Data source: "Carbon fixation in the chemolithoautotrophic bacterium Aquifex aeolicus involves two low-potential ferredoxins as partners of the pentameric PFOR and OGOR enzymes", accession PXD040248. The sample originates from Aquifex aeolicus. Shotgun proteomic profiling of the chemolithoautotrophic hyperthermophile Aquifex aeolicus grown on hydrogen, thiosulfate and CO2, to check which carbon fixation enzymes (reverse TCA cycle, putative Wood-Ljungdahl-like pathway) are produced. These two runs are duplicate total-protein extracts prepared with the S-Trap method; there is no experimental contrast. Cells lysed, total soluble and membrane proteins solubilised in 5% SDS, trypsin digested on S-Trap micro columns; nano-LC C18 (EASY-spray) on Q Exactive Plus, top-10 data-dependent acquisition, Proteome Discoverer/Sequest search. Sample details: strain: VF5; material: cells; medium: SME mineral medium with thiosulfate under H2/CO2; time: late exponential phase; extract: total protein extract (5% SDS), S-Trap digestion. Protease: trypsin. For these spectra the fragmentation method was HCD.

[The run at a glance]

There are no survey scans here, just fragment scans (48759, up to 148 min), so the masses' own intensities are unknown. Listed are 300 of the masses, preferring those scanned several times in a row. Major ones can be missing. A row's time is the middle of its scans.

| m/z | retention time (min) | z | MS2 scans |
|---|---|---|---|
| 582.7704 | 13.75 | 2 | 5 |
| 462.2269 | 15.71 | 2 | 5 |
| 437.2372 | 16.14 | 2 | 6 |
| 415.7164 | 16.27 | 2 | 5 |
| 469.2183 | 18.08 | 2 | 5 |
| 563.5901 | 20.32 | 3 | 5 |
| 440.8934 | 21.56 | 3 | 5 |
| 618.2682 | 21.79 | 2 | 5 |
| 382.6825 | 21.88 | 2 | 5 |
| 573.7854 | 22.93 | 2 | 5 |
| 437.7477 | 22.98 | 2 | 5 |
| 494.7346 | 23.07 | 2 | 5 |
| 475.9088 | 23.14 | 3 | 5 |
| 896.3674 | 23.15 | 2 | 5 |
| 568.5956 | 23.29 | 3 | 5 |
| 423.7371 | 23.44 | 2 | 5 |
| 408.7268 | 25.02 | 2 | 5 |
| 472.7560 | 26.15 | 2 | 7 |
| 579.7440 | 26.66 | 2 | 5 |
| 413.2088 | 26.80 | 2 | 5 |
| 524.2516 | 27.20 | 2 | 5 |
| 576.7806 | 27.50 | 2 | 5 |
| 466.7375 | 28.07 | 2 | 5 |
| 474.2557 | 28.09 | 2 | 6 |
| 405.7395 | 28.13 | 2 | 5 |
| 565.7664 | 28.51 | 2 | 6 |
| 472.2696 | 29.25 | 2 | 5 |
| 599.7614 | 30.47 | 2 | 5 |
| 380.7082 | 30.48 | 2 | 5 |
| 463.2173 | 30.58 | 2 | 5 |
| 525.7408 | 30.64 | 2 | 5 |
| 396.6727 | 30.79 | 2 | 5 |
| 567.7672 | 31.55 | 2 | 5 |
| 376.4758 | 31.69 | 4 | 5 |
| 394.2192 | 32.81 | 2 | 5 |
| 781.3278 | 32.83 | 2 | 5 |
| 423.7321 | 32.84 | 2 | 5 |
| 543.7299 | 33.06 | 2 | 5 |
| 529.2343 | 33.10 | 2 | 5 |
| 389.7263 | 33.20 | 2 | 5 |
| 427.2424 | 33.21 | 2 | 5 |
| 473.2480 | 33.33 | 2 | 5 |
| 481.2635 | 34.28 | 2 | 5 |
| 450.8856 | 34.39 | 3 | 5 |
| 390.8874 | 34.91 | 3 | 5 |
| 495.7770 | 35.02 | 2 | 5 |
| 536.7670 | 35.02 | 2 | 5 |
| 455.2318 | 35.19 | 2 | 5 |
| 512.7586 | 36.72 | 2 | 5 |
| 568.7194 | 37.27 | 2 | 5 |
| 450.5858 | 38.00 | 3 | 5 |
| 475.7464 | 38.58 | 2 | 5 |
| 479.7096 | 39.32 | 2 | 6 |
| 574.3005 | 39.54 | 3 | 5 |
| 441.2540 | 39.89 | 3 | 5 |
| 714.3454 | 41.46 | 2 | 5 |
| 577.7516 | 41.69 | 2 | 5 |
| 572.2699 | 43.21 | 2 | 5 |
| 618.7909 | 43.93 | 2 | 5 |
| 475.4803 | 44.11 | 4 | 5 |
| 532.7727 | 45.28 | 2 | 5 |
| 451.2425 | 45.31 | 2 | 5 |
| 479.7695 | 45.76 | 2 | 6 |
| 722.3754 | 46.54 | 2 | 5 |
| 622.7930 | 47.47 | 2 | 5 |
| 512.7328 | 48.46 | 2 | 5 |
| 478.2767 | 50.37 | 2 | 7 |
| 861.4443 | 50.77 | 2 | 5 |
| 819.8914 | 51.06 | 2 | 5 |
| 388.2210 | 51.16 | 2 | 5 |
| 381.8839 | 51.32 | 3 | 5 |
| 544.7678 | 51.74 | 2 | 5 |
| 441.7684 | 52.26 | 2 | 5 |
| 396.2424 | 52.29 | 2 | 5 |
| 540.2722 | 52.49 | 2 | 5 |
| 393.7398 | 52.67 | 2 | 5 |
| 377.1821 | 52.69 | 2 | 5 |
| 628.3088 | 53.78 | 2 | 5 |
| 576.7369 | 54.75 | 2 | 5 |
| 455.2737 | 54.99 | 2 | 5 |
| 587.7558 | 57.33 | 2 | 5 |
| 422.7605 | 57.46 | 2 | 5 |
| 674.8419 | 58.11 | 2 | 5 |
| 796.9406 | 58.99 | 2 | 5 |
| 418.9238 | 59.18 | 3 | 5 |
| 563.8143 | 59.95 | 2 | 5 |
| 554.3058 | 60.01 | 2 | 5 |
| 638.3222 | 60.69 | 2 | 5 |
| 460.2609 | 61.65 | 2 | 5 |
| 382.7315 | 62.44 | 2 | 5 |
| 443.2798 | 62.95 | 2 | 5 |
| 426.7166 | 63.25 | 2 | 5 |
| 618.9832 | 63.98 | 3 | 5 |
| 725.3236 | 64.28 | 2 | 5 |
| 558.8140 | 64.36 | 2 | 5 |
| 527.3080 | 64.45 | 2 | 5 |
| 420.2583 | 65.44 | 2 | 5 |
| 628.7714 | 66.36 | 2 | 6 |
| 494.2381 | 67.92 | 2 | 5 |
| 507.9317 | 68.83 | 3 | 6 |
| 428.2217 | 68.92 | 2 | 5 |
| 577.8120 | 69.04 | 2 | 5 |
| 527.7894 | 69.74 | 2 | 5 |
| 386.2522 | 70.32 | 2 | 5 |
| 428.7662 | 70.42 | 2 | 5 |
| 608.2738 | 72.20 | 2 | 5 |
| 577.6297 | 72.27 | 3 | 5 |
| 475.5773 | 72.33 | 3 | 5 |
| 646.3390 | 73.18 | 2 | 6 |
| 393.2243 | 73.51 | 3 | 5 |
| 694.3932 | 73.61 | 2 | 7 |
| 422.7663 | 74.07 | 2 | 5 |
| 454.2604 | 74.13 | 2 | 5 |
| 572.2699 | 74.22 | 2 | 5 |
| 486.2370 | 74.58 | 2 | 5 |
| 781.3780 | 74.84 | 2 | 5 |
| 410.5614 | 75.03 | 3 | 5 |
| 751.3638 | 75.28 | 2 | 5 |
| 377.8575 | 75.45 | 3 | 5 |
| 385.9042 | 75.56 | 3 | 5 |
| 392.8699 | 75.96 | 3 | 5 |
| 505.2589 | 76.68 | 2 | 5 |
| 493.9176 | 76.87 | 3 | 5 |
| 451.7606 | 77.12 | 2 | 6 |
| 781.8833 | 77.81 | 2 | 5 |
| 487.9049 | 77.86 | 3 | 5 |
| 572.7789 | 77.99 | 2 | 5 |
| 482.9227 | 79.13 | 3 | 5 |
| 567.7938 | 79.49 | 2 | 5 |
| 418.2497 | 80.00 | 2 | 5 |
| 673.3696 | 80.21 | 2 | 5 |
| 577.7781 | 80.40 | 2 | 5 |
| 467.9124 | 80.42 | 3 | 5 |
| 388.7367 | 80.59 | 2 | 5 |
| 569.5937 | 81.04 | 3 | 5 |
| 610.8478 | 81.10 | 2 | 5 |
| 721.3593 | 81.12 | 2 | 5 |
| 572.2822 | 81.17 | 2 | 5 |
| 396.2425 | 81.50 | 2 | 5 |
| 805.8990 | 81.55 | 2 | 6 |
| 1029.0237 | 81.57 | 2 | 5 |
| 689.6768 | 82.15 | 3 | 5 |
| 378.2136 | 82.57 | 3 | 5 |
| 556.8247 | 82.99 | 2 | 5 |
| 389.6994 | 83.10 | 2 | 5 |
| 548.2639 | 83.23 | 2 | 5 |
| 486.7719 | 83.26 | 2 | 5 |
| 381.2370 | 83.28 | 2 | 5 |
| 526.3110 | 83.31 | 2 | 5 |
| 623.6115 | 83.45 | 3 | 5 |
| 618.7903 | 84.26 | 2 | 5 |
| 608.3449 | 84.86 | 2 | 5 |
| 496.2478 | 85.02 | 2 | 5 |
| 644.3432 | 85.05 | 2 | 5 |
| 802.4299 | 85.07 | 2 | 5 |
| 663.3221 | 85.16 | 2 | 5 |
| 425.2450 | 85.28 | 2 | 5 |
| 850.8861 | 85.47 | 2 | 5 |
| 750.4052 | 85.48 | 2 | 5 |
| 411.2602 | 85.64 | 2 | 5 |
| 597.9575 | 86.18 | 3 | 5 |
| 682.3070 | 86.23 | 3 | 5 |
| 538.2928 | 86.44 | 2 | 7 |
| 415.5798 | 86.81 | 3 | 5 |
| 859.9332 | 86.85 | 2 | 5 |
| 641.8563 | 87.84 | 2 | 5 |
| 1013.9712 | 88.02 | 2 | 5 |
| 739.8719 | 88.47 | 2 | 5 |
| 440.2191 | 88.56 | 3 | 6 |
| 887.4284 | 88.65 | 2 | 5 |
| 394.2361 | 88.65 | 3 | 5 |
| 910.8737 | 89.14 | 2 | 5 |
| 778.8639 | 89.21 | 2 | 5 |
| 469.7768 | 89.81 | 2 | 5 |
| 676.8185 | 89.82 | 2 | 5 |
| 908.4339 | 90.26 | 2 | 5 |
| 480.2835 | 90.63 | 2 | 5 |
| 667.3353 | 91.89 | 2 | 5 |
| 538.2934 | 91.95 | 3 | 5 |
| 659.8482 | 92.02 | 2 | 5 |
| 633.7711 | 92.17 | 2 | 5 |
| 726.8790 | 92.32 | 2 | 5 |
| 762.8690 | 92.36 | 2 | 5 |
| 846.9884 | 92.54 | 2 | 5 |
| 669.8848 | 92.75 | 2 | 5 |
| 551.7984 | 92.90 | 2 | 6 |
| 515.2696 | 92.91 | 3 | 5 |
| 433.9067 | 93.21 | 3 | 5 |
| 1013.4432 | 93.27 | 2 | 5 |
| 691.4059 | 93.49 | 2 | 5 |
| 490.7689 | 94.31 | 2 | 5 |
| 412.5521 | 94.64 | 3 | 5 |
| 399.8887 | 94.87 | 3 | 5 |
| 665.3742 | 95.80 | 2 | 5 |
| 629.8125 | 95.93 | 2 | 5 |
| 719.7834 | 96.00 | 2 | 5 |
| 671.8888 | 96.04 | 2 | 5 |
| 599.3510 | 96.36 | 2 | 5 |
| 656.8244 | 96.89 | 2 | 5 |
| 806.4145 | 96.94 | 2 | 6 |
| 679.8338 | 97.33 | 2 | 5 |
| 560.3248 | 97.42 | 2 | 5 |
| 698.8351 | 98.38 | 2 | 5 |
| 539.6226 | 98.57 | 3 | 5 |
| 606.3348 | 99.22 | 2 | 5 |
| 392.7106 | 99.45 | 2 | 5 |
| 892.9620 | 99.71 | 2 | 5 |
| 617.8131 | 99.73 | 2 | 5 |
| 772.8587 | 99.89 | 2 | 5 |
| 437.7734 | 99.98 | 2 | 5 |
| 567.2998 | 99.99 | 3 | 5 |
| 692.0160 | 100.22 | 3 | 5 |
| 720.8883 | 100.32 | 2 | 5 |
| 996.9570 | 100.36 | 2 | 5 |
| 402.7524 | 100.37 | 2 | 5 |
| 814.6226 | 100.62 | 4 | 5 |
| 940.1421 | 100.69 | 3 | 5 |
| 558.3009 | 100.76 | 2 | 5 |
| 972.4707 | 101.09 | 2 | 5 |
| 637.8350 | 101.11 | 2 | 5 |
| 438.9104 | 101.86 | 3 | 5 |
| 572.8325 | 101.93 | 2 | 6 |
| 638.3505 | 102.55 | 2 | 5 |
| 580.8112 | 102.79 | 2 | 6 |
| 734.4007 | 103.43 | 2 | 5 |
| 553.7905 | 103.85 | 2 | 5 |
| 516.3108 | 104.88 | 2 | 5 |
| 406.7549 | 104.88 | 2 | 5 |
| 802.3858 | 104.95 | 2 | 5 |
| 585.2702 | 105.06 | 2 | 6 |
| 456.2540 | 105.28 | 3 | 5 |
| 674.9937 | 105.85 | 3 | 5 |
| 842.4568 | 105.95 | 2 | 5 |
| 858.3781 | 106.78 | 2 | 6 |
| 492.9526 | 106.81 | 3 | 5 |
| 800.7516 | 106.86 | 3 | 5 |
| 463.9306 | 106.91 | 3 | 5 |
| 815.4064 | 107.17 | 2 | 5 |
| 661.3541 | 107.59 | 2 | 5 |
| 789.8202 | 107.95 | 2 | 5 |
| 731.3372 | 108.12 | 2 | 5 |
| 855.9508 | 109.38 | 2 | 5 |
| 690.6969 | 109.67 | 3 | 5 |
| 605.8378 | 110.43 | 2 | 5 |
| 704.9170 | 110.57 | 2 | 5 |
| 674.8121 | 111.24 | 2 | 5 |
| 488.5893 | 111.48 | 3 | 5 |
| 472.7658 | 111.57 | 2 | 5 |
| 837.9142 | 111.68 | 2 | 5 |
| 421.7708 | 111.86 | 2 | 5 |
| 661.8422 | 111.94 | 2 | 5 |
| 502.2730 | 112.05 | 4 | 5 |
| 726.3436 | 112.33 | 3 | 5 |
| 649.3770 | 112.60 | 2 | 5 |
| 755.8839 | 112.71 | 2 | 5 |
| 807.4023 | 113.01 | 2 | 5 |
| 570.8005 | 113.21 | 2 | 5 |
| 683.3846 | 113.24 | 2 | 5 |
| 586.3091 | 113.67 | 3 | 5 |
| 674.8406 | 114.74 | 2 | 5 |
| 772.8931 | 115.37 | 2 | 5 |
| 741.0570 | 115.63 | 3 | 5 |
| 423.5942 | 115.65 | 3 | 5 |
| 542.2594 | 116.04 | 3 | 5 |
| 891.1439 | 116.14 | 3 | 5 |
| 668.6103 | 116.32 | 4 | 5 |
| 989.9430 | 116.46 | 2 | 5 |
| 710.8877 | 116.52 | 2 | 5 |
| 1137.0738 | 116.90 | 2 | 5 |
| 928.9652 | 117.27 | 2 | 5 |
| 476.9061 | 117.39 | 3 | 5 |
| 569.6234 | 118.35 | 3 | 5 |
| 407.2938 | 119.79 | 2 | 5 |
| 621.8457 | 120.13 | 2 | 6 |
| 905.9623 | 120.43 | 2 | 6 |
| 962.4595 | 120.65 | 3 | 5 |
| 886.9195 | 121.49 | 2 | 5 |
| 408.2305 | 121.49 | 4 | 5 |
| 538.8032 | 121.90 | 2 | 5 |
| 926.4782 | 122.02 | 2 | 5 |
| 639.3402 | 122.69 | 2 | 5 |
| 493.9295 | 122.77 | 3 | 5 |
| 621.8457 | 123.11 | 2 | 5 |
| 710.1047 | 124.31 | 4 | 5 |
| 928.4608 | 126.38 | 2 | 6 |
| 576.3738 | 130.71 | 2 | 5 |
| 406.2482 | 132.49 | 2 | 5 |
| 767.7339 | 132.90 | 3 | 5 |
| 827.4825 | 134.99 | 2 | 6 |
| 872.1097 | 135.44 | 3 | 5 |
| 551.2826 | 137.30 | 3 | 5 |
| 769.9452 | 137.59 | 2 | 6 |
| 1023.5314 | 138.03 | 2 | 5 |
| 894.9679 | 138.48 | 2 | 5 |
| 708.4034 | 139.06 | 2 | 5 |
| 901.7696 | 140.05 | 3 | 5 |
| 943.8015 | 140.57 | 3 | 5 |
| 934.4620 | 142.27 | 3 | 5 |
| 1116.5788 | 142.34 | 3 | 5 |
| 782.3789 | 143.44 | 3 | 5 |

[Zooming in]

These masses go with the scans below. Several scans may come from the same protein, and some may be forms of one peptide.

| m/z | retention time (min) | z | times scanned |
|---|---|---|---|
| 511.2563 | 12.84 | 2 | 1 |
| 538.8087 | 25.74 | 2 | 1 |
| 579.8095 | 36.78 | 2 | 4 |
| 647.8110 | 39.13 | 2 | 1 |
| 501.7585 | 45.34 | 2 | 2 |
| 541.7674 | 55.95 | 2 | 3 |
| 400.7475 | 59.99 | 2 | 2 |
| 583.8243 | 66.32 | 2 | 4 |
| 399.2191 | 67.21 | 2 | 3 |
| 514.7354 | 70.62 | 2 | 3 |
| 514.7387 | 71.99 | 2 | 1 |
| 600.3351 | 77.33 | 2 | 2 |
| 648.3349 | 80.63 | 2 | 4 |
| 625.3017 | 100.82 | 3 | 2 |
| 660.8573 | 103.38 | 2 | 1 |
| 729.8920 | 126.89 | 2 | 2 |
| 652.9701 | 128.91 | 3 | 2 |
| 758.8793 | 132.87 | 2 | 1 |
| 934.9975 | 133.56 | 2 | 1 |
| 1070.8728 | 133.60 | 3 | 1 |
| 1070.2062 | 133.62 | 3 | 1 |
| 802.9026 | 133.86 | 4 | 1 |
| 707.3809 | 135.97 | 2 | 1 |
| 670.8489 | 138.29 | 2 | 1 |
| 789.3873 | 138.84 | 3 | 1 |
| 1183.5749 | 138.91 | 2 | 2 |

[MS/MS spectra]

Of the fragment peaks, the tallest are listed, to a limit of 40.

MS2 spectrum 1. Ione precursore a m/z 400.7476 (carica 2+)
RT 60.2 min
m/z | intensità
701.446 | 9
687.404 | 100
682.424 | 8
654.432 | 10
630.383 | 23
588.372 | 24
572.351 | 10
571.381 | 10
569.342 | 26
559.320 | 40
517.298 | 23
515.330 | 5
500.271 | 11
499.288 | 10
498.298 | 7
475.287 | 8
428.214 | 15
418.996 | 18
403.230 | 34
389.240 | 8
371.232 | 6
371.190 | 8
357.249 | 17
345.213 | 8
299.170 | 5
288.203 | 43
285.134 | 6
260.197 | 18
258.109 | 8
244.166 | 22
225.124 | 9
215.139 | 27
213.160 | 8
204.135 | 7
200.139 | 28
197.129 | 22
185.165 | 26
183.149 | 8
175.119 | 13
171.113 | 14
Labelled peaks: 687.404 is y6; 630.383 is y5; 517.298 is y4; 260.197 is y2; 428.214 is int GIQE; 171.113 is b2; 500.271 is y4-17; 499.288 is y4-18; 389.240 is y3; 371.190 is int IQE; 371.232 is y3-18; 299.170 is int GIQ
Assignment: LGIQELK 99%
Source protein: DMSO reductase chain A (dmsA, O67280)

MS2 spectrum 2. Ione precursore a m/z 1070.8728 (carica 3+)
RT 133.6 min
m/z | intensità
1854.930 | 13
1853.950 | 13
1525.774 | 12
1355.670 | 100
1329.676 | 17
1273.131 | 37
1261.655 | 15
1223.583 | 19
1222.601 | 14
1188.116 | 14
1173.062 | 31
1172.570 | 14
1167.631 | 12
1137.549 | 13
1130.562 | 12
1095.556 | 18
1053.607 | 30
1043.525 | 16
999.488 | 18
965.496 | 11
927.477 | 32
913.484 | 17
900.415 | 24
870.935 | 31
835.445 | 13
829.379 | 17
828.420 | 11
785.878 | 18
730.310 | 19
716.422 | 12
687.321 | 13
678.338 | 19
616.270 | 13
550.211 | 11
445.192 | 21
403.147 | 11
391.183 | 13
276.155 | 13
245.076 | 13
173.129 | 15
Labelled peaks: 1355.670 is y12; 927.477 is b17(2+); 870.935 is b16(2+); 445.192 is b4; 678.338 is y12(2+); 785.878 is b14(2+); 1095.556 is y20(2+); 1043.525 is y9; 1261.655 is y23(2+); 173.129 is a2; 1188.116 is y22(2+); 276.155 is y2; 245.076 is int DE; 1853.950 is b17; 687.321 is b6; 391.183 is y3; 1525.774 is y14; 716.422 is y6; 1130.562 is y10; 965.496 is y18(2+)
Assignment: SLDELEFGKPYGPHLGIPQSPDDLLVDEK picked at isotope +2 99%
Source protein: DMSO reductase chain A (dmsA, O67280)

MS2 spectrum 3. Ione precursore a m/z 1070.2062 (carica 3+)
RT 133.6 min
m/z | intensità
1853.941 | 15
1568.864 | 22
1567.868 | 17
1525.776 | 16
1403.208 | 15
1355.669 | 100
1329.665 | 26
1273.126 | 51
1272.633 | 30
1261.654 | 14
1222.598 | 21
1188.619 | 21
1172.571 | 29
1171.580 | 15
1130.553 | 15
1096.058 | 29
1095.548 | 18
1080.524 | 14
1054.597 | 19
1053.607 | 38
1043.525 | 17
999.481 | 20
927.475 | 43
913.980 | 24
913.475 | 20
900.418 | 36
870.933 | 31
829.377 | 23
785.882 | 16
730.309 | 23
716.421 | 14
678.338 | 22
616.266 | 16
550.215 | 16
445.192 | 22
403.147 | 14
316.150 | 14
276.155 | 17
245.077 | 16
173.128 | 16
Labelled peaks: 1355.669 is y12; 927.475 is b17(2+); 870.933 is b16(2+); 1096.058 is y20(2+) isotope; 678.338 is y12(2+); 445.192 is b4; 1095.548 is y20(2+); 1043.525 is y9; 276.155 is y2; 785.882 is b14(2+); 1525.776 is y14; 173.128 is a2; 245.077 is int DE; 1853.941 is b17; 1130.553 is y10; 1261.654 is y23(2+); 316.150 is b3; 716.421 is y6
Assignment: SLDELEFGKPYGPHLGIPQSPDDLLVDEK 90%
Source protein: DMSO reductase chain A (dmsA, O67280)
Further peaks fit a co-eluting peptide: DTGEFITVATTRPETMLGDTAVAVNPNDDR [z=3] - 403.147 is b4; 550.215 is b5; 616.266 is y5; 730.309 is y6; 829.377 is y7; 900.418 is y8; 999.481 is y9

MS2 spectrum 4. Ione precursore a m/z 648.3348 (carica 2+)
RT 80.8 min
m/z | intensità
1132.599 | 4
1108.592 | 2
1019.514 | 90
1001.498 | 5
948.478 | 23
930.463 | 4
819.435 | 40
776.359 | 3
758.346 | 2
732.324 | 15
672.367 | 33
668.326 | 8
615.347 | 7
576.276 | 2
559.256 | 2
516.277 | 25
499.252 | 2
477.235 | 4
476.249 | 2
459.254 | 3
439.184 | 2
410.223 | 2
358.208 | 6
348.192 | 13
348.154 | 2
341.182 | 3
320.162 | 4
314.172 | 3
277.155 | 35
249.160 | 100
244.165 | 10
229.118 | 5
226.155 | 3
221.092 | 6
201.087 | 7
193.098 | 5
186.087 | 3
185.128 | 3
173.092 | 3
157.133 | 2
Labelled peaks: 249.160 is a2; 1019.514 is y10; 819.435 is y8; 277.155 is b2; 672.367 is y7; 516.277 is y5; 948.478 is y9; 348.192 is b3; 244.165 is y2; 615.347 is y6; 201.087 is int AE; 358.208 is y3; 1001.498 is y10-18; 477.235 is b4; 1132.599 is y11; 930.463 is y9-18; 173.092 is int AE-28; 341.182 is y3-17; 185.128 is int IA; 226.155 is y2-18; 459.254 is y4; 314.172 is int IAE; 348.154 is int AEF; 157.133 is int IA-28; 410.223 is y8(2+); 499.252 is y5-17
Assignment: YIAEFGVGTNPK 99%
Source protein: Uncharacterized protein (aq_492, O66782)

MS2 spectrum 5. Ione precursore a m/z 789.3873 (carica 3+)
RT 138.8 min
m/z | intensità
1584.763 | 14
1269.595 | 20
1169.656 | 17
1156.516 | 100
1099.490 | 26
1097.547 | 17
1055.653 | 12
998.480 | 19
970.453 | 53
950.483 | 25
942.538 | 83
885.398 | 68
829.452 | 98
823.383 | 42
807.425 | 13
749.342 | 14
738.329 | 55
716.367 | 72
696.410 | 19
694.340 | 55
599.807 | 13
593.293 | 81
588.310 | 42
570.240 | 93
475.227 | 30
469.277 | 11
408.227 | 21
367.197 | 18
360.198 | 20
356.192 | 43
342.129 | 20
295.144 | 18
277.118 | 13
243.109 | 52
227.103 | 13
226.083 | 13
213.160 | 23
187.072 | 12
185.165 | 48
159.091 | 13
Labelled peaks: 1156.516 is y10; 570.240 is int PEDLD; 593.293 is y5; 694.340 is y6; 970.453 is y8; 185.165 is a2; 823.383 is y7; 1099.490 is y9; 950.483 is b9; 213.160 is b2; 1269.595 is y11; 342.129 is int PED; 367.197 is y3; 1097.547 is b10; 1584.763 is y14; 277.118 is int EF; 227.103 is int PE; 187.072 is int GE
Assignment: IVPEDLDPAFIGEFETPEGYK 99%
Source protein: DMSO reductase chain A (dmsA, O67280)
Further peaks fit a co-eluting peptide: NQILNLTTDNANILLQIDNAR [z=3] - 243.109 is b2; 356.192 is b3; 360.198 is y3; 469.277 is b4; 475.227 is y4; 588.310 is y5; 716.367 is y6; 829.452 is y7; 942.538 is y8; 1169.656 is y10

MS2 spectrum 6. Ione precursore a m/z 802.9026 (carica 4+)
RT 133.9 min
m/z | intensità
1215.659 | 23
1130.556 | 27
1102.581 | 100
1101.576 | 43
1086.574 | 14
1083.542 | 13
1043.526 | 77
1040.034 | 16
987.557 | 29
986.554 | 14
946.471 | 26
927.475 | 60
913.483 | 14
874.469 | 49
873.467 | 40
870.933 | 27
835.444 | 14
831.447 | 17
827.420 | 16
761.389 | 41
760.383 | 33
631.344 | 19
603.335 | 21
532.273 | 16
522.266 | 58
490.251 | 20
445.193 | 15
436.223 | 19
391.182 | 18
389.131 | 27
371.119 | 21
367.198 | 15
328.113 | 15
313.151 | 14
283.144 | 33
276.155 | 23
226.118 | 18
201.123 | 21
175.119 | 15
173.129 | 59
Same neutral mass as scan 3, in a different charge state and at about the same time. Recurring here: that scan's b4, b16(2+), b17(2+), y2, y9 and y10.
Labelled peaks: 1043.526 is y9; 927.475 is b17(2+); 173.129 is a2; 522.266 is y9(2+); 870.933 is b16(2+); 1130.556 is y10; 946.471 is y8; 276.155 is y2; 603.335 is y5; 201.123 is b2; 490.251 is y4; 391.182 is y3; 226.118 is int PQ; 831.447 is y7; 1040.034 is b19(2+); 328.113 is int PDD; 445.193 is b4; 313.151 is int PQS; 1083.542 is b20(2+)
Assignment: SLDELEFGKPYGPHLGIPQSPDDLLVDEK 90%
Source protein: DMSO reductase chain A (dmsA, O67280)

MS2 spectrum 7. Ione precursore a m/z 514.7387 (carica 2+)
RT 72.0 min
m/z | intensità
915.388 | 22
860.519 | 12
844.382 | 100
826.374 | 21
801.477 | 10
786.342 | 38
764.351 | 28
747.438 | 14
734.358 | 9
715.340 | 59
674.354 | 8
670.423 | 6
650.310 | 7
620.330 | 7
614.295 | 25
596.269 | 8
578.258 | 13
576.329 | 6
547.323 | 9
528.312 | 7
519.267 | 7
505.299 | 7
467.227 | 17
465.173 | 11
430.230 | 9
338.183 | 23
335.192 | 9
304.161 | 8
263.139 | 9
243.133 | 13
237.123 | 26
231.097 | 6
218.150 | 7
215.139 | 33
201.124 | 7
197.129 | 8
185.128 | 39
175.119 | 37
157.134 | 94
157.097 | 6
Labelled peaks: 786.342 is y6; 175.119 is y1; 215.139 is a2; 338.183 is y2; 915.388 is y7; 243.133 is b2
Assignment: IEGFEDYR 95%
Source protein: Uncharacterized protein (aq_492, O66782)
Further peaks fit a co-eluting peptide: ALETFYER [z=2] - 185.128 is b2; 304.161 is y2; 467.227 is y3; 614.295 is y4; 715.340 is y5; 844.382 is y6

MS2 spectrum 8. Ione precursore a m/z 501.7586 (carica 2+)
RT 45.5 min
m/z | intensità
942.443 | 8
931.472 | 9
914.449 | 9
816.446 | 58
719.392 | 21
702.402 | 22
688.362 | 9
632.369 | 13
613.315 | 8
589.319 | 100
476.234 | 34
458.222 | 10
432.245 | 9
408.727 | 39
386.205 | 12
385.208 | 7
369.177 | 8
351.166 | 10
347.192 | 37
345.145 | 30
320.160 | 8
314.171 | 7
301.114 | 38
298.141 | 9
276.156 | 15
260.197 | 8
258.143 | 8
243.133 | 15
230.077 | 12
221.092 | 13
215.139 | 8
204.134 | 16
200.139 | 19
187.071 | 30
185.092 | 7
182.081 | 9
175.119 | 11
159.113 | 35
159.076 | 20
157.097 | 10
Labelled peaks: 589.319 is y5; 816.446 is y7; 408.727 is y7(2+); 301.114 is b3; 347.192 is y3; 476.234 is y4; 187.071 is b2; 702.402 is y6; 159.076 is a2; 276.156 is y2; 243.133 is int LE; 230.077 is int DN; 458.222 is y4-18; 914.449 is y8-17; 931.472 is y8; 215.139 is int LE-28; 258.143 is y2-18; 314.171 is int LEA
Assignment: ADNILEAEK 99%
Source protein: Uncharacterized protein (aq_492, O66782)

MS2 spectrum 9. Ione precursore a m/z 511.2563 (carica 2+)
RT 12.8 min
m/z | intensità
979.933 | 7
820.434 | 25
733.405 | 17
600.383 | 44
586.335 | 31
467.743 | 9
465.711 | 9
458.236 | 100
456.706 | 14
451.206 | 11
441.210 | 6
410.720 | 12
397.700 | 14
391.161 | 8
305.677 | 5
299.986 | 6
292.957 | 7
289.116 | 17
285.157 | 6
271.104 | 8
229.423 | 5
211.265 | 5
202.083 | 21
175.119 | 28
Labelled peaks: 458.236 is y4; 586.335 is y5; 175.119 is y1; 820.434 is y7; 202.083 is b2; 289.116 is b3; 733.405 is y6; 410.720 is y7(2+); 467.743 is y8(2+); 271.104 is b3-18; 285.157 is y5-17(2+); 441.210 is y4-17
Assignment: SNSFKPADR 99%
Source protein: DMSO reductase chain A (dmsA, O67280)

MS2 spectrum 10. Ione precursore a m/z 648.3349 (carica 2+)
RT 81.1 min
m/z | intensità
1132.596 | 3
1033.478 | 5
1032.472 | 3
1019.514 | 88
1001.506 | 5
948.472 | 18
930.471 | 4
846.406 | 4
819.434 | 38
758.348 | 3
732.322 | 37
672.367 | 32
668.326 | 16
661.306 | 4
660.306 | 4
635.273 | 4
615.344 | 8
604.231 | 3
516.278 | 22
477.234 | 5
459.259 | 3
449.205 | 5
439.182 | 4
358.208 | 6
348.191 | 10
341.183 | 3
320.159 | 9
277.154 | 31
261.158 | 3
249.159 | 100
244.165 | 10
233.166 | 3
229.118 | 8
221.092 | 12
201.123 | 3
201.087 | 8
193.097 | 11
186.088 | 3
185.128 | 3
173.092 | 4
Same precursor as scan 4 and at about the same time. Shared peaks include that scan's y4, y5, y6, y7, y8, y9, y10 and y11.
Labelled peaks: 249.159 is a2; 1019.514 is y10; 819.434 is y8; 672.367 is y7; 277.154 is b2; 516.278 is y5; 948.472 is y9; 348.191 is b3; 244.165 is y2; 615.344 is y6; 201.087 is int AE; 358.208 is y3; 1001.506 is y10-18; 477.234 is b4; 173.092 is int AE-28; 930.471 is y9-18; 1132.596 is y11; 185.128 is int IA; 341.183 is y3-17; 459.259 is y4
Assignment: YIAEFGVGTNPK 99%
Source protein: Uncharacterized protein (aq_492, O66782)

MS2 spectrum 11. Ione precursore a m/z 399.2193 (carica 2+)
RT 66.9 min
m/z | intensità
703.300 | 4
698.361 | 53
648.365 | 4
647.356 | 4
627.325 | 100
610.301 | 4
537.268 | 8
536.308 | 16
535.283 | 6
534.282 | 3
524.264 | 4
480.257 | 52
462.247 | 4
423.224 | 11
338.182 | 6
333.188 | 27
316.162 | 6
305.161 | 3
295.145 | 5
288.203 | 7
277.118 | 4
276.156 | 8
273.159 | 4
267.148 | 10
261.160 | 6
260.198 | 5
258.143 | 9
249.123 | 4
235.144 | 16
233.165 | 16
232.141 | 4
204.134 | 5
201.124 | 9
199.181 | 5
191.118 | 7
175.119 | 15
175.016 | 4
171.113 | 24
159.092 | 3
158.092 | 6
Labelled peaks: 627.325 is y5; 698.361 is y6; 480.257 is y4; 333.188 is y3; 171.113 is b2; 175.119 is y1; 267.148 is int FF-28; 316.162 is y3-17; 158.092 is y1-17; 295.145 is int FF; 249.123 is int FT; 610.301 is y5-17; 462.247 is y4-18; 232.141 is y2; 305.161 is y5-18(2+)
Assignment: VAFFTGR 99%
Source protein: DMSO reductase chain A (dmsA, O67280)

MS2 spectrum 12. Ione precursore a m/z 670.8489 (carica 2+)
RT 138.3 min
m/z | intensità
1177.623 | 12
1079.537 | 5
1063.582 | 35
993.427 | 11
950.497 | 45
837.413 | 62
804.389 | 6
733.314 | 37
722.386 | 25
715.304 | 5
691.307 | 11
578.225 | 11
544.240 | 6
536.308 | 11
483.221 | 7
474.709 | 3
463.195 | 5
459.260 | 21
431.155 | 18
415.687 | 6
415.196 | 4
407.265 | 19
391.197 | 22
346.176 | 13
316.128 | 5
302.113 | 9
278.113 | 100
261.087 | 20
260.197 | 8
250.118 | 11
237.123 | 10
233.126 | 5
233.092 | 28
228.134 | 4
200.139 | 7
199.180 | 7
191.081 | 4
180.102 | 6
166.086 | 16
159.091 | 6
Labelled peaks: 278.113 is b2; 837.413 is y6; 950.497 is y7; 1063.582 is y8; 722.386 is y5; 391.197 is b3; 261.087 is b2-17; 407.265 is y3; 431.155 is int DWE; 1177.623 is y9; 578.225 is int DWEF; 536.308 is y4; 250.118 is a2; 302.113 is int DW; 260.197 is y2; 200.139 is int NL-28; 544.240 is int IDWE; 159.091 is Imm-W; 463.195 is int WEF; 316.128 is int WE; 415.196 is int IDW; 228.134 is int NL
Assignment: YNLIDWEFLK 99%
Source protein: DMSO reductase chain A (dmsA, O67280)

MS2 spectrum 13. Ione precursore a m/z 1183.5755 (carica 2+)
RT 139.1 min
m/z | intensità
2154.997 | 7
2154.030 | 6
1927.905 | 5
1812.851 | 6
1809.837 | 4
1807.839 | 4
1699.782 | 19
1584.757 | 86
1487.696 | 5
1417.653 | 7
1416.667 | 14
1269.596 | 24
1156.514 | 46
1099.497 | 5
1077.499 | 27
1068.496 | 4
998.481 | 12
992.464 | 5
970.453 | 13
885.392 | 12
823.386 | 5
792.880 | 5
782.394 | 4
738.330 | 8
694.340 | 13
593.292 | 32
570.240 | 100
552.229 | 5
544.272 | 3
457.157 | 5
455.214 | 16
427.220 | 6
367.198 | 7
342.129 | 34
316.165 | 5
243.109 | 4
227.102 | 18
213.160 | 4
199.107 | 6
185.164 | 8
Same neutral mass as scan 5, in a different charge state and at about the same time. The peaks in common include that scan's y5, y6, y7, y8, y9, y10, y11 and y14.
Labelled peaks: 570.240 is int PEDLD; 1584.757 is y14; 1156.514 is y10; 342.129 is int PED; 593.292 is y5; 1077.499 is y19(2+); 1269.596 is y11; 1699.782 is y15; 227.102 is int PE; 455.214 is int PEDL; 1416.667 is y12; 694.340 is y6; 970.453 is y8; 185.164 is a2; 367.198 is y3; 199.107 is int TP; 1812.851 is y16; 1099.497 is y9; 1487.696 is y13; 823.386 is y7; 792.880 is y14(2+); 316.165 is int PAF; 1927.905 is y17; 213.160 is b2; 1068.496 is y19-18(2+); 782.394 is b7
Assignment: IVPEDLDPAFIGEFETPEGYK 99%
Source protein: DMSO reductase chain A (dmsA, O67280)

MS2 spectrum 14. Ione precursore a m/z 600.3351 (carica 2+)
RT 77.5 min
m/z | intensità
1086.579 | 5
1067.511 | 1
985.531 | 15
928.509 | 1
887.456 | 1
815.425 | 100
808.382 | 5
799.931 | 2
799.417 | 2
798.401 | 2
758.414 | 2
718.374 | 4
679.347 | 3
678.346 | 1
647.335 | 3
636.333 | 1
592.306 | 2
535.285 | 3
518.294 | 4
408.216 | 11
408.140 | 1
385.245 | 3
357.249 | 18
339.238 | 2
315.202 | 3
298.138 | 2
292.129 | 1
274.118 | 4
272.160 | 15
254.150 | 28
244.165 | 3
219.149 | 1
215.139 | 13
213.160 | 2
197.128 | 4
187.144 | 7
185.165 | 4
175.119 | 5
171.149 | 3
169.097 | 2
Labelled peaks: 815.425 is y7; 254.150 is b3-18; 357.249 is a4; 272.160 is b3; 985.531 is y9; 215.139 is b2; 408.216 is y7(2+); 187.144 is a2; 1086.579 is y10; 175.119 is y1; 197.128 is b2-18; 518.294 is y4; 718.374 is y6; 385.245 is b4; 244.165 is a3; 647.335 is y5; 535.285 is y10-17(2+); 798.401 is y7-17; 298.138 is int PAE; 169.097 is int PA; 928.509 is y8
Assignment: ITGIPAETIER 99%
Source protein: DMSO reductase chain A (dmsA, O67280)

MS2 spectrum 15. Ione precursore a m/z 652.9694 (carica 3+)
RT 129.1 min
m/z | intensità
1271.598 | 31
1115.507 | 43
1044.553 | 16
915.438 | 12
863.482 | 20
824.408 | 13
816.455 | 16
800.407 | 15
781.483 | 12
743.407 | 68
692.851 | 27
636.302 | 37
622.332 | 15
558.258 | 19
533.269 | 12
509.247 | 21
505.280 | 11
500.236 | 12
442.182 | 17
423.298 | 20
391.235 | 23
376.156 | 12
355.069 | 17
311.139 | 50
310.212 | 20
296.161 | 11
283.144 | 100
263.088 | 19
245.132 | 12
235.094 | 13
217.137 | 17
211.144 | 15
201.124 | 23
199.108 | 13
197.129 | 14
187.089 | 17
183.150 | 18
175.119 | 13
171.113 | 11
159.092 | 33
Labelled peaks: 283.144 is a2; 311.139 is b2; 1115.507 is y10; 636.302 is y12(2+); 1271.598 is y12; 692.851 is y13(2+); 391.235 is y3; 263.088 is int MM; 558.258 is y10(2+); 217.137 is int MI-28; 442.182 is b3; 800.407 is y7; 235.094 is int MM-28; 915.438 is y8; 245.132 is int MI; 505.280 is y4; 171.113 is int IG
Assignment: YFMMIGVAEDHASNPFK 99%
Source protein: DMSO reductase chain A (dmsA, O67280)

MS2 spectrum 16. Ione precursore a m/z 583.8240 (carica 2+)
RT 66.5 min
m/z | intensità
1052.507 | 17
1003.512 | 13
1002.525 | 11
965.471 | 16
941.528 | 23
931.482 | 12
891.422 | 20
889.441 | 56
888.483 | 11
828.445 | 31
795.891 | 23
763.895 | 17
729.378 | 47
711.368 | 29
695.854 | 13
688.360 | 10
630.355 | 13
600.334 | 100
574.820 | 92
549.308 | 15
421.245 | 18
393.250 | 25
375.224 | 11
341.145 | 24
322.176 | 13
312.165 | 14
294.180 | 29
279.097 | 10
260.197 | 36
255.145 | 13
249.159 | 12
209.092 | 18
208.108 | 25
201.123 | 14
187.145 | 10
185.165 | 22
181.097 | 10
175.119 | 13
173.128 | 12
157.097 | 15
Labelled peaks: 600.334 is y5; 574.820 is precursor-18(2+); 889.441 is b8-18; 729.378 is y6; 260.197 is y2; 828.445 is y7; 711.368 is y6-18; 208.108 is b2-18; 341.145 is int PQD; 941.528 is y8; 421.245 is b4-17; 209.092 is b2-17; 549.308 is b5-18; 1003.512 is b9-17; 322.176 is b3-17; 1002.525 is b9-18; 375.224 is y3
Assignment: QPIVEPQDLK 99%
Source protein: DMSO reductase chain A (dmsA, O67280)

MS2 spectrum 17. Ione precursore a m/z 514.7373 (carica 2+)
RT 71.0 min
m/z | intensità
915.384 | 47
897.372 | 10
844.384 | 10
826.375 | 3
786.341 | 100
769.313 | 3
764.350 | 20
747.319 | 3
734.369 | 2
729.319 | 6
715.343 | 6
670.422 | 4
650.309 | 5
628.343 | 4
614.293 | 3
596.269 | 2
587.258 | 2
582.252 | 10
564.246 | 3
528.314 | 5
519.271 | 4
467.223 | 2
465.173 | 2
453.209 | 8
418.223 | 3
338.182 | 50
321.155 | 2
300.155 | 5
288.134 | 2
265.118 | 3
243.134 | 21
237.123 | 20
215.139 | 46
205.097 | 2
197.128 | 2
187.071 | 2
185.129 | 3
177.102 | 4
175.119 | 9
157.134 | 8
Same precursor as scan 7. Recurring here: that scan's b2, y1, y2, y6 and y7.
Labelled peaks: 786.341 is y6; 338.182 is y2; 915.384 is y7; 215.139 is a2; 243.134 is b2; 582.252 is y4; 897.372 is y7-18; 175.119 is y1; 453.209 is y3; 729.319 is y5; 300.155 is b3; 177.102 is int GF-28; 769.313 is y6-17; 564.246 is y4-18; 321.155 is y2-17; 187.071 is int EG; 205.097 is int GF
Assignment: IEGFEDYR 99%
Source protein: Uncharacterized protein (aq_492, O66782)
Further peaks fit a co-eluting peptide: ALETFYER [z=2] - 185.129 is b2; 467.223 is y3; 614.293 is y4; 715.343 is y5; 844.384 is y6

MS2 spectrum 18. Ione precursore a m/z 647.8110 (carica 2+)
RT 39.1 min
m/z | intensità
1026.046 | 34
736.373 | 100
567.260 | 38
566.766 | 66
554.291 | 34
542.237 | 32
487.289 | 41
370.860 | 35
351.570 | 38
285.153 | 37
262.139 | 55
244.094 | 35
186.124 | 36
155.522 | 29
Labelled peaks: 736.373 is y6; 262.139 is y2; 244.094 is b2
Assignment: NEEGKPMVFDK picked at isotope +1 60%
Source protein: DMSO reductase chain A (dmsA, O67280), if the peptide is right

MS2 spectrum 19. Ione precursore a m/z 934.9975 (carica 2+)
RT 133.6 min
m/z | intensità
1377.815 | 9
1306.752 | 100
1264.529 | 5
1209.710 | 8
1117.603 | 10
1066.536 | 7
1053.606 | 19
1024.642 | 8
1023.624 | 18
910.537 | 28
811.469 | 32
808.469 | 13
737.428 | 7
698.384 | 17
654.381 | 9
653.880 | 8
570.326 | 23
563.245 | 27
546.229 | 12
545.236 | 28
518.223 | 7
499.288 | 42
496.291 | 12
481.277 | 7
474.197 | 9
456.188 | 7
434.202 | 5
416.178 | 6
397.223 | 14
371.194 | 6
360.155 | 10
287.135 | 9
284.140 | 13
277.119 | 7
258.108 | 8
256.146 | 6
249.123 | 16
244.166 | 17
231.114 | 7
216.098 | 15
Labelled peaks: 1306.752 is y12; 499.288 is y5; 811.469 is y8; 910.537 is y9; 545.236 is b5-18; 563.245 is b5; 570.326 is y6; 1023.624 is y10; 244.166 is y2; 698.384 is y7; 249.123 is a2; 216.098 is int TN; 397.223 is int PWL; 284.140 is int PW; 496.291 is int PWLV; 360.155 is b3-18; 287.135 is int TNA; 474.197 is b4-18; 654.381 is y12(2+) isotope; 653.880 is y12(2+); 1209.710 is y11; 277.119 is b2; 481.277 is y5-18; 256.146 is int PW-28; 434.202 is int FTNA
Assignment: EFTNAPWLVIQAPGTPK 99%
Source protein: DMSO reductase chain A (dmsA, O67280)

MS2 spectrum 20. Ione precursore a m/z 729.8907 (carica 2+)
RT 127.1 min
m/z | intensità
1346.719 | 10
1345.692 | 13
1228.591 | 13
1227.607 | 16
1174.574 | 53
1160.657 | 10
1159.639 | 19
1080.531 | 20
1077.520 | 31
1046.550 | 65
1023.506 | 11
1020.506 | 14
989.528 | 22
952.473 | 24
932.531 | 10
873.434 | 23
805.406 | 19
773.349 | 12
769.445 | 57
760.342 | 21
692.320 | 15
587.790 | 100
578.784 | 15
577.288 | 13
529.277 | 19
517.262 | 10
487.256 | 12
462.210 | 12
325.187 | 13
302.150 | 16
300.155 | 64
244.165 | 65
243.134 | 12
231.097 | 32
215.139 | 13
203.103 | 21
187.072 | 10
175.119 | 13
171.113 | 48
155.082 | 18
Labelled peaks: 587.790 is y11(2+); 244.165 is y2; 1174.574 is y11; 171.113 is b2; 1077.520 is y10; 873.434 is y8; 760.342 is y7; 529.277 is int PGFLN; 302.150 is int PGF; 578.784 is y11-18(2+); 1020.506 is y9; 325.187 is int GLPG; 517.262 is y5
Assignment: LGLPGFLNEDGTPK picked at isotope +1 90%
Source protein: DMSO reductase chain A (dmsA, O67280)

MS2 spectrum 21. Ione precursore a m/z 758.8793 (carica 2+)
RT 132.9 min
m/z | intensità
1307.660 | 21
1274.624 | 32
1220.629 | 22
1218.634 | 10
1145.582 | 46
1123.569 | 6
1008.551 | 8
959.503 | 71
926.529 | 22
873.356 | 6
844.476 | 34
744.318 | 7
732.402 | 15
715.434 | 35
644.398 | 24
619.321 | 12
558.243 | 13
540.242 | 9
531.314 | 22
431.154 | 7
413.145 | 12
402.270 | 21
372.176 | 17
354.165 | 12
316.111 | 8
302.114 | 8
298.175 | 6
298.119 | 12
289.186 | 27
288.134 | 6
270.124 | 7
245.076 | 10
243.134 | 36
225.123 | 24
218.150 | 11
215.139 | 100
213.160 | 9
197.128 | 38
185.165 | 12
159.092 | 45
Labelled peaks: 215.139 is a2; 959.503 is y9; 1145.582 is y10; 159.092 is Imm-W; 243.134 is b2; 715.434 is y7; 844.476 is y8; 1274.624 is y11; 289.186 is y3; 225.123 is b2-18; 644.398 is y6; 531.314 is y5; 402.270 is y4; 372.176 is b3; 413.145 is int EWD-18; 354.165 is b3-18; 218.150 is y2; 245.076 is int DE; 540.242 is b4-18; 316.111 is int DEA; 302.114 is int WD; 431.154 is int EWD; 873.356 is b7
Assignment: EIEWDEALEIAAK 99%
Source protein: DMSO reductase chain A (dmsA, O67280)

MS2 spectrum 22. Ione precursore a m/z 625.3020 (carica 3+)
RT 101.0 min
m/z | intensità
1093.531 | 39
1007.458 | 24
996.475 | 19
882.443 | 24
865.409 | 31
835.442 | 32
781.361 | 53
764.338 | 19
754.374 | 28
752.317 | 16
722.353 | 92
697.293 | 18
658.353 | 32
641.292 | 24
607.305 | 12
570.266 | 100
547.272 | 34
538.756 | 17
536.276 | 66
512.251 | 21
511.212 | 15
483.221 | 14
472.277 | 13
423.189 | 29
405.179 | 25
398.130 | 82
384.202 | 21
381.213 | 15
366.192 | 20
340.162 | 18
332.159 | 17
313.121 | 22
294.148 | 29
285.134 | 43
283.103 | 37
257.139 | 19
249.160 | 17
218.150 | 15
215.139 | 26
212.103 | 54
Labelled peaks: 570.266 is b5; 212.103 is int PN; 781.361 is b7; 285.134 is b2; 1093.531 is y9; 547.272 is y9(2+); 865.409 is y7-17; 754.374 is y6; 882.443 is y7; 641.292 is y5; 512.251 is y4; 384.202 is b3; 366.192 is b3-18; 996.475 is y8; 257.139 is a2; 764.338 is b7-17; 340.162 is int PNQ; 538.756 is y9-17(2+); 381.213 is y3; 218.150 is y2
Assignment: HFVGEPNPNQLEMYAK 99%
Source protein: DMSO reductase chain A (dmsA, O67280)
Further peaks fit a co-eluting peptide: EGNDLWLEM[Oxidation]K [z=2] - 294.148 is y2; 423.189 is y3; 536.276 is y4; 722.353 is y5; 835.442 is y6

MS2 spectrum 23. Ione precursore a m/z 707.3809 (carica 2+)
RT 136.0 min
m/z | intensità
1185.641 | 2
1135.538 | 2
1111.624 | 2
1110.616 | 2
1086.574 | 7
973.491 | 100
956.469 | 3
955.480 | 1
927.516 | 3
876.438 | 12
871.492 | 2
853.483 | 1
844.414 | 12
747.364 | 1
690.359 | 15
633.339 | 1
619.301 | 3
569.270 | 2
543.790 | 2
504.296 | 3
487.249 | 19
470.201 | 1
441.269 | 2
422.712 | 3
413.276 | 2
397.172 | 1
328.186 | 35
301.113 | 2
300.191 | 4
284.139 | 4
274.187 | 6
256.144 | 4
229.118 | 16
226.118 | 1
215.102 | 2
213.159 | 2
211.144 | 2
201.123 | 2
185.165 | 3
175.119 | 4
Labelled peaks: 973.491 is y8; 328.186 is b3; 487.249 is y8(2+); 229.118 is b2; 690.359 is y6; 876.438 is y7; 1086.574 is y9; 274.187 is y2; 300.191 is a3; 284.139 is int PW; 256.144 is int PW-28; 175.119 is y1; 504.296 is y4; 185.165 is int VL-28; 956.469 is y8-17; 201.123 is a2; 413.276 is a4; 543.790 is y9(2+); 1185.641 is y10; 215.102 is int DV; 569.270 is int PWGEV; 213.159 is int VL; 441.269 is b4; 211.144 is int LP; 633.339 is y5; 955.480 is y8-18; 470.201 is int PWGE
Assignment: LDVLPWGEVMVR 99%
Source protein: DMSO reductase chain A (dmsA, O67280)

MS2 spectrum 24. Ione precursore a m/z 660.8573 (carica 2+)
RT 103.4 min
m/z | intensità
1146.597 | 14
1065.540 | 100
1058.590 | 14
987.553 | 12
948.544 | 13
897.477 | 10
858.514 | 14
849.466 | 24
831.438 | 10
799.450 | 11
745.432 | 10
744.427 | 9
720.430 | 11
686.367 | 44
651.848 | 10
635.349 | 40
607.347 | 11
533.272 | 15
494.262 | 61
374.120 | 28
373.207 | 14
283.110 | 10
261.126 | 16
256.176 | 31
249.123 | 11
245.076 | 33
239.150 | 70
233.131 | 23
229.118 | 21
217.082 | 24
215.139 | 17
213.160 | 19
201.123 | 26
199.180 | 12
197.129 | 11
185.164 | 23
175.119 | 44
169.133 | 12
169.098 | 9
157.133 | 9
Labelled peaks: 1065.540 is y9; 239.150 is b2-17; 686.367 is b6; 175.119 is y1; 635.349 is y5; 256.176 is b2; 201.123 is int DI-28; 229.118 is int DI; 533.272 is y9(2+); 1146.597 is b10; 799.450 is b7; 651.848 is precursor-18(2+); 169.098 is int PA
Assignment: VRPAFDIFAER 90%
Source protein: DMSO reductase chain A (dmsA, O67280)

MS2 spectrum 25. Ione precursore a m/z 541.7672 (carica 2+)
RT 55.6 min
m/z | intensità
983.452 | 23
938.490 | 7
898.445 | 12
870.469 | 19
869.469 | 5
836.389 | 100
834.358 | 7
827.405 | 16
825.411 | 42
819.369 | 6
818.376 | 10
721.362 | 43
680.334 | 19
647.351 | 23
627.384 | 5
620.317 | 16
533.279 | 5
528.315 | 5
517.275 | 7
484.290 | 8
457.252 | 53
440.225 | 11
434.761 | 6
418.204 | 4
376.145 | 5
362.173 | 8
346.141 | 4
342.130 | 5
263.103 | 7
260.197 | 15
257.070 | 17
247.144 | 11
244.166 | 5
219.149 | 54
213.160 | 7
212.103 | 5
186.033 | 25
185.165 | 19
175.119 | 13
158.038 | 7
Labelled peaks: 836.389 is y7; 219.149 is a2; 457.252 is y4; 721.362 is y6; 983.452 is y8; 620.317 is y5; 175.119 is y1; 247.144 is b2; 440.225 is y4-17; 818.376 is y7-18; 362.173 is b3; 263.103 is int FD; 819.369 is b7-18; 212.103 is int PN
Assignment: VFDTYPNAR 99%
Source protein: Uncharacterized protein (aq_492, O66782)

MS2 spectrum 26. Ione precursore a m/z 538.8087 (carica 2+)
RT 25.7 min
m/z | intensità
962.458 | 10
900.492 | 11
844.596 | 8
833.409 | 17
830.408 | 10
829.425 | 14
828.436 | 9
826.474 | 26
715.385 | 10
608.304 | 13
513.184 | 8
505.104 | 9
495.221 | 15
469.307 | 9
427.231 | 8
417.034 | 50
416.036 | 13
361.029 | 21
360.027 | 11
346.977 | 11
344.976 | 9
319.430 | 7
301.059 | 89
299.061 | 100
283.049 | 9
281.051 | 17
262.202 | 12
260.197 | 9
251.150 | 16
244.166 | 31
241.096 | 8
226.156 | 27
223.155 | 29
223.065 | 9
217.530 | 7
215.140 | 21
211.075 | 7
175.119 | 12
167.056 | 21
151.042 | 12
Labelled peaks: 244.166 is y2; 223.155 is a2; 226.156 is y2-18; 826.474 is y7; 251.150 is b2; 495.221 is b4; 608.304 is b5
Assignment: HIEDLPKPK 99%
Source protein: DMSO reductase chain A (dmsA, O67280)

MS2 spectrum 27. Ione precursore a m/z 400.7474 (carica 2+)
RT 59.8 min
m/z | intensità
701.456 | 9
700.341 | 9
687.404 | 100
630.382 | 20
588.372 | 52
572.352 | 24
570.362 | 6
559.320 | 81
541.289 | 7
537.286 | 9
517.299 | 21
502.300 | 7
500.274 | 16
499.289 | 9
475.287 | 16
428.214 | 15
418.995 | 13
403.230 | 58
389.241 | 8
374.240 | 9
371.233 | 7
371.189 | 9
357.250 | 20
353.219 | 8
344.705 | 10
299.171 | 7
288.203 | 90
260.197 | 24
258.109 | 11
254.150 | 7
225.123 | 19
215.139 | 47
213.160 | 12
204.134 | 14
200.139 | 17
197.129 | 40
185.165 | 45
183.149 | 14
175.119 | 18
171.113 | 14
Same precursor as scan 1 and at about the same time. The peaks in common include that scan's b2, y2, y3, y4, y5 and y6.
Labelled peaks: 687.404 is y6; 260.197 is y2; 517.299 is y4; 630.382 is y5; 500.274 is y4-17; 428.214 is int GIQE; 171.113 is b2; 499.289 is y4-18; 389.241 is y3; 299.171 is int GIQ; 371.233 is y3-18
Assignment: LGIQELK 99%
Source protein: DMSO reductase chain A (dmsA, O67280)

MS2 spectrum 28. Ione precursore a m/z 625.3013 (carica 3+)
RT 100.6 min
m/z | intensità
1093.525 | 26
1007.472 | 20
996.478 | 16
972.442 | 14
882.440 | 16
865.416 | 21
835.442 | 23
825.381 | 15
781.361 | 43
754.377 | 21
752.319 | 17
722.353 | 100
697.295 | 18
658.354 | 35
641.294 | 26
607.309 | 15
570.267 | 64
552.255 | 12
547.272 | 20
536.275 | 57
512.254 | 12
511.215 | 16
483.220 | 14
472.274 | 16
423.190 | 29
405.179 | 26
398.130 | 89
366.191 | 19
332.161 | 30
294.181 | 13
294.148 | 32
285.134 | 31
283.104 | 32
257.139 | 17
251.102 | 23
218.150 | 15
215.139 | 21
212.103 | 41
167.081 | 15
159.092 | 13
The same precursor as scan 22 and at about the same time. Recurring here: that scan's y2, y4, y5, y6, y7, y8, y9 and y9(2+).
Labelled peaks: 570.267 is b5; 781.361 is b7; 285.134 is b2; 1093.525 is y9; 641.294 is y5; 865.416 is y7-17; 754.377 is y6; 547.272 is y9(2+); 366.191 is b3-18; 257.139 is a2; 996.478 is y8; 882.440 is y7; 218.150 is y2; 512.254 is y4; 552.255 is b5-18
Assignment: HFVGEPNPNQLEMYAK 99%
Source protein: DMSO reductase chain A (dmsA, O67280)
Further peaks fit a co-eluting peptide: EGNDLWLEM[Oxidation]K [z=2] - 294.148 is y2; 423.190 is y3; 536.275 is y4; 722.353 is y5; 835.442 is y6

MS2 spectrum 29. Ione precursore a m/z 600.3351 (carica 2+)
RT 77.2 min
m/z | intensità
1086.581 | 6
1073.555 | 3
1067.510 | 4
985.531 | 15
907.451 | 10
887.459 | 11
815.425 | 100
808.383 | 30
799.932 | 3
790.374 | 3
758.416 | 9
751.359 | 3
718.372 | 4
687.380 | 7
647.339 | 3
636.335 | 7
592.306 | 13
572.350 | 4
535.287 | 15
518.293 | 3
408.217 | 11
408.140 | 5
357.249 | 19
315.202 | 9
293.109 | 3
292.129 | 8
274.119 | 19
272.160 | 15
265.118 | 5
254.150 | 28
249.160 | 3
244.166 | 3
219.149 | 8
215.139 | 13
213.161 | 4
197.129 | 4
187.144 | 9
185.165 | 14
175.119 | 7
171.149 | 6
The same precursor as scan 14 and at about the same time. Shared peaks include that scan's y1, y4, y5, y6, y7, y7(2+), y9 and y10.
Labelled peaks: 815.425 is y7; 254.150 is b3-18; 985.531 is y9; 272.160 is b3; 215.139 is b2; 408.217 is y7(2+); 187.144 is a2; 175.119 is y1; 1086.581 is y10; 197.129 is b2-18; 718.372 is y6; 518.293 is y4; 244.166 is a3; 647.339 is y5
Assignment: ITGIPAETIER 99%
Source protein: DMSO reductase chain A (dmsA, O67280)

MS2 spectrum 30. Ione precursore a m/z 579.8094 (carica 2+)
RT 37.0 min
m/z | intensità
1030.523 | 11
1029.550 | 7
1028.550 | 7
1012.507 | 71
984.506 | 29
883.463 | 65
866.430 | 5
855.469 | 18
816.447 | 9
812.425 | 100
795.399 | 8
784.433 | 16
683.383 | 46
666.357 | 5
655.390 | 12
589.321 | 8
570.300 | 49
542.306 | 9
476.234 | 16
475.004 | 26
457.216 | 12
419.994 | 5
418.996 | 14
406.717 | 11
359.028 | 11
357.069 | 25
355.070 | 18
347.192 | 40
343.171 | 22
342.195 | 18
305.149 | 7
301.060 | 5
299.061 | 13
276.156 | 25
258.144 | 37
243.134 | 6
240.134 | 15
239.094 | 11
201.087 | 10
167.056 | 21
Relative to scan 8, this peptide measures about 156.10 Da heavier. Shared peaks include scan 8's y2, y3, y4, y5 and y7. Moved by the same mass: that scan's b2 to 343.171 (b3 here), b3 to 457.216 (b4 here).
Labelled peaks: 812.425 is b7; 1012.507 is b9; 883.463 is b8; 570.300 is b5; 683.383 is b6; 347.192 is y3; 258.144 is y2-18; 984.506 is y9-18; 276.156 is y2; 343.171 is b3; 342.195 is b6(2+); 855.469 is a8; 784.433 is a7; 476.234 is y4; 457.216 is b4; 655.390 is a6; 406.717 is b7(2+); 201.087 is int EA; 816.447 is y7; 542.306 is a5; 589.321 is y5; 795.399 is b7-17; 243.134 is int LE; 866.430 is b8-17; 666.357 is b6-17
Assignment: RADNILEAEK 99%
Source protein: Uncharacterized protein (aq_492, O66782)

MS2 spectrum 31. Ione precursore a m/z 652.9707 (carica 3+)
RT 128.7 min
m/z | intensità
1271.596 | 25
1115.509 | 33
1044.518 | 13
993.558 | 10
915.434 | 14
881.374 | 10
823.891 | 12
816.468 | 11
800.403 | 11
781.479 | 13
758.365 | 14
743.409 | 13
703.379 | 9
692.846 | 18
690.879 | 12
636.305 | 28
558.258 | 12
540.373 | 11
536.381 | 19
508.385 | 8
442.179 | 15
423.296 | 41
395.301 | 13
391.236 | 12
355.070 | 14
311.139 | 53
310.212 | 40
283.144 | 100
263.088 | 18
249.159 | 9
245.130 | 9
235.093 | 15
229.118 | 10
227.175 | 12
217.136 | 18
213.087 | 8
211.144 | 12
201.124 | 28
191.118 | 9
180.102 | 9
Same precursor as scan 15 and at about the same time. Shared peaks include that scan's y3, y7, y8, y10, y10(2+), y12, y12(2+) and y13(2+).
Labelled peaks: 283.144 is a2; 311.139 is b2; 1115.509 is y10; 636.305 is y12(2+); 1271.596 is y12; 263.088 is int MM; 692.846 is y13(2+); 217.136 is int MI-28; 235.093 is int MM-28; 442.179 is b3; 758.365 is y14(2+); 915.434 is y8; 823.891 is y15(2+); 558.258 is y10(2+); 391.236 is y3; 800.403 is y7; 245.130 is int MI
Assignment: YFMMIGVAEDHASNPFK 99%
Source protein: DMSO reductase chain A (dmsA, O67280)

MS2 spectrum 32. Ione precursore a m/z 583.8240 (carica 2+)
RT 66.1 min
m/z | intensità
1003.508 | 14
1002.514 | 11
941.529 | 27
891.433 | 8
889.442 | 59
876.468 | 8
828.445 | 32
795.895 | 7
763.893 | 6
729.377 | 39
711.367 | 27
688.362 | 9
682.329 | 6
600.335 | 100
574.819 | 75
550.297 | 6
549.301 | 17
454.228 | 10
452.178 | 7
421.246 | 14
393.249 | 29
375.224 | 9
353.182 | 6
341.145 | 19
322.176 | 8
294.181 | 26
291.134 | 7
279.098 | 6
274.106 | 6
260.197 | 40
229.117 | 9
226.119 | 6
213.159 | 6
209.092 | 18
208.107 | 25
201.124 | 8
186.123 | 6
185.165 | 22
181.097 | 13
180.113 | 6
Same precursor as scan 16 and at about the same time. Shared peaks include that scan's y2, y3, y5, y6, y7 and y8.
Labelled peaks: 600.335 is y5; 574.819 is precursor-18(2+); 889.442 is b8-18; 260.197 is y2; 729.377 is y6; 828.445 is y7; 941.529 is y8; 711.367 is y6-18; 208.107 is b2-18; 185.165 is int IV-28; 341.145 is int PQD; 209.092 is b2-17; 549.301 is b5-18; 421.246 is b4-17; 1003.508 is b9-17; 454.228 is int VEPQ; 229.117 is int VE; 375.224 is y3; 201.124 is int VE-28; 322.176 is b3-17; 213.159 is int IV; 226.119 is b2
Assignment: QPIVEPQDLK 99%
Source protein: DMSO reductase chain A (dmsA, O67280)

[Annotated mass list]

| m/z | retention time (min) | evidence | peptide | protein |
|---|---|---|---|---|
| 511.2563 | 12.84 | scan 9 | SNSFKPADR | dmsA |
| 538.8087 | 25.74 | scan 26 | HIEDLPKPK | dmsA |
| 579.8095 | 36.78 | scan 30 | RADNILEAEK | Uncharacterized protein (O66782) |
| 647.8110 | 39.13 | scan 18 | NEEGKPMVFDK picked at isotope +1 (uncertain) | dmsA, if the peptide is right |
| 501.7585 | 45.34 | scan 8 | ADNILEAEK | Uncharacterized protein (O66782) |
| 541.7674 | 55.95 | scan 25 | VFDTYPNAR | Uncharacterized protein (O66782) |
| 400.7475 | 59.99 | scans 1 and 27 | LGIQELK | dmsA |
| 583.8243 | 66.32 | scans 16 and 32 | QPIVEPQDLK | dmsA |
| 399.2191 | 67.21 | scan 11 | VAFFTGR | dmsA |
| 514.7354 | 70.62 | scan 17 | IEGFEDYR | Uncharacterized protein (O66782) |
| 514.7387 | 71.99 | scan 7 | IEGFEDYR | Uncharacterized protein (O66782) |
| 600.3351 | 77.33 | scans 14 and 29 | ITGIPAETIER | dmsA |
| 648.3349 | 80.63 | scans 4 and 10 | YIAEFGVGTNPK | Uncharacterized protein (O66782) |
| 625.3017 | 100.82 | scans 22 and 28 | HFVGEPNPNQLEMYAK | dmsA |
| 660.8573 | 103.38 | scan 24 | VRPAFDIFAER | dmsA |
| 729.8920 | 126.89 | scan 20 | LGLPGFLNEDGTPK picked at isotope +1 | dmsA |
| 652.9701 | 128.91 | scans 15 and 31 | YFMMIGVAEDHASNPFK | dmsA |
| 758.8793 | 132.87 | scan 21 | EIEWDEALEIAAK | dmsA |
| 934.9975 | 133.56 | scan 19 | EFTNAPWLVIQAPGTPK | dmsA |
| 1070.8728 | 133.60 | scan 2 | SLDELEFGKPYGPHLGIPQSPDDLLVDEK picked at isotope +2 | dmsA |
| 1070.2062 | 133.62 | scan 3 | SLDELEFGKPYGPHLGIPQSPDDLLVDEK | dmsA |
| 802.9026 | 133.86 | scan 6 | SLDELEFGKPYGPHLGIPQSPDDLLVDEK | dmsA |
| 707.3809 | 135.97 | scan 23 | LDVLPWGEVMVR | dmsA |
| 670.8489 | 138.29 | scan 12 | YNLIDWEFLK | dmsA |
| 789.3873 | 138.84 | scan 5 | IVPEDLDPAFIGEFETPEGYK | dmsA |
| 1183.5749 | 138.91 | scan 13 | IVPEDLDPAFIGEFETPEGYK | dmsA |

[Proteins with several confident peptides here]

- Scans 1, 2, 3, 5, 6, 9, 11, 12, 13, 14, 15, 16, 19, 20, 21, 22, 23, 24, 26, 27, 28, 29, 31 and 32: 16 peptides of DMSO reductase chain A (dmsA, O67280). These scans cover residues 119-131, 144-150, 205-228, 273-299, 318-358, 371-381, 463-471, 475-503, 628-637, 641-652, 657-670 and 701-716 of its 984 residues. Scan 18 may belong here too.
- Scans 4, 7, 8, 10, 17, 25 and 30: 5 peptides of Uncharacterized protein (aq_492, O66782). These scans cover residues 261-268, 274-294 and 297-306 of its 312 residues.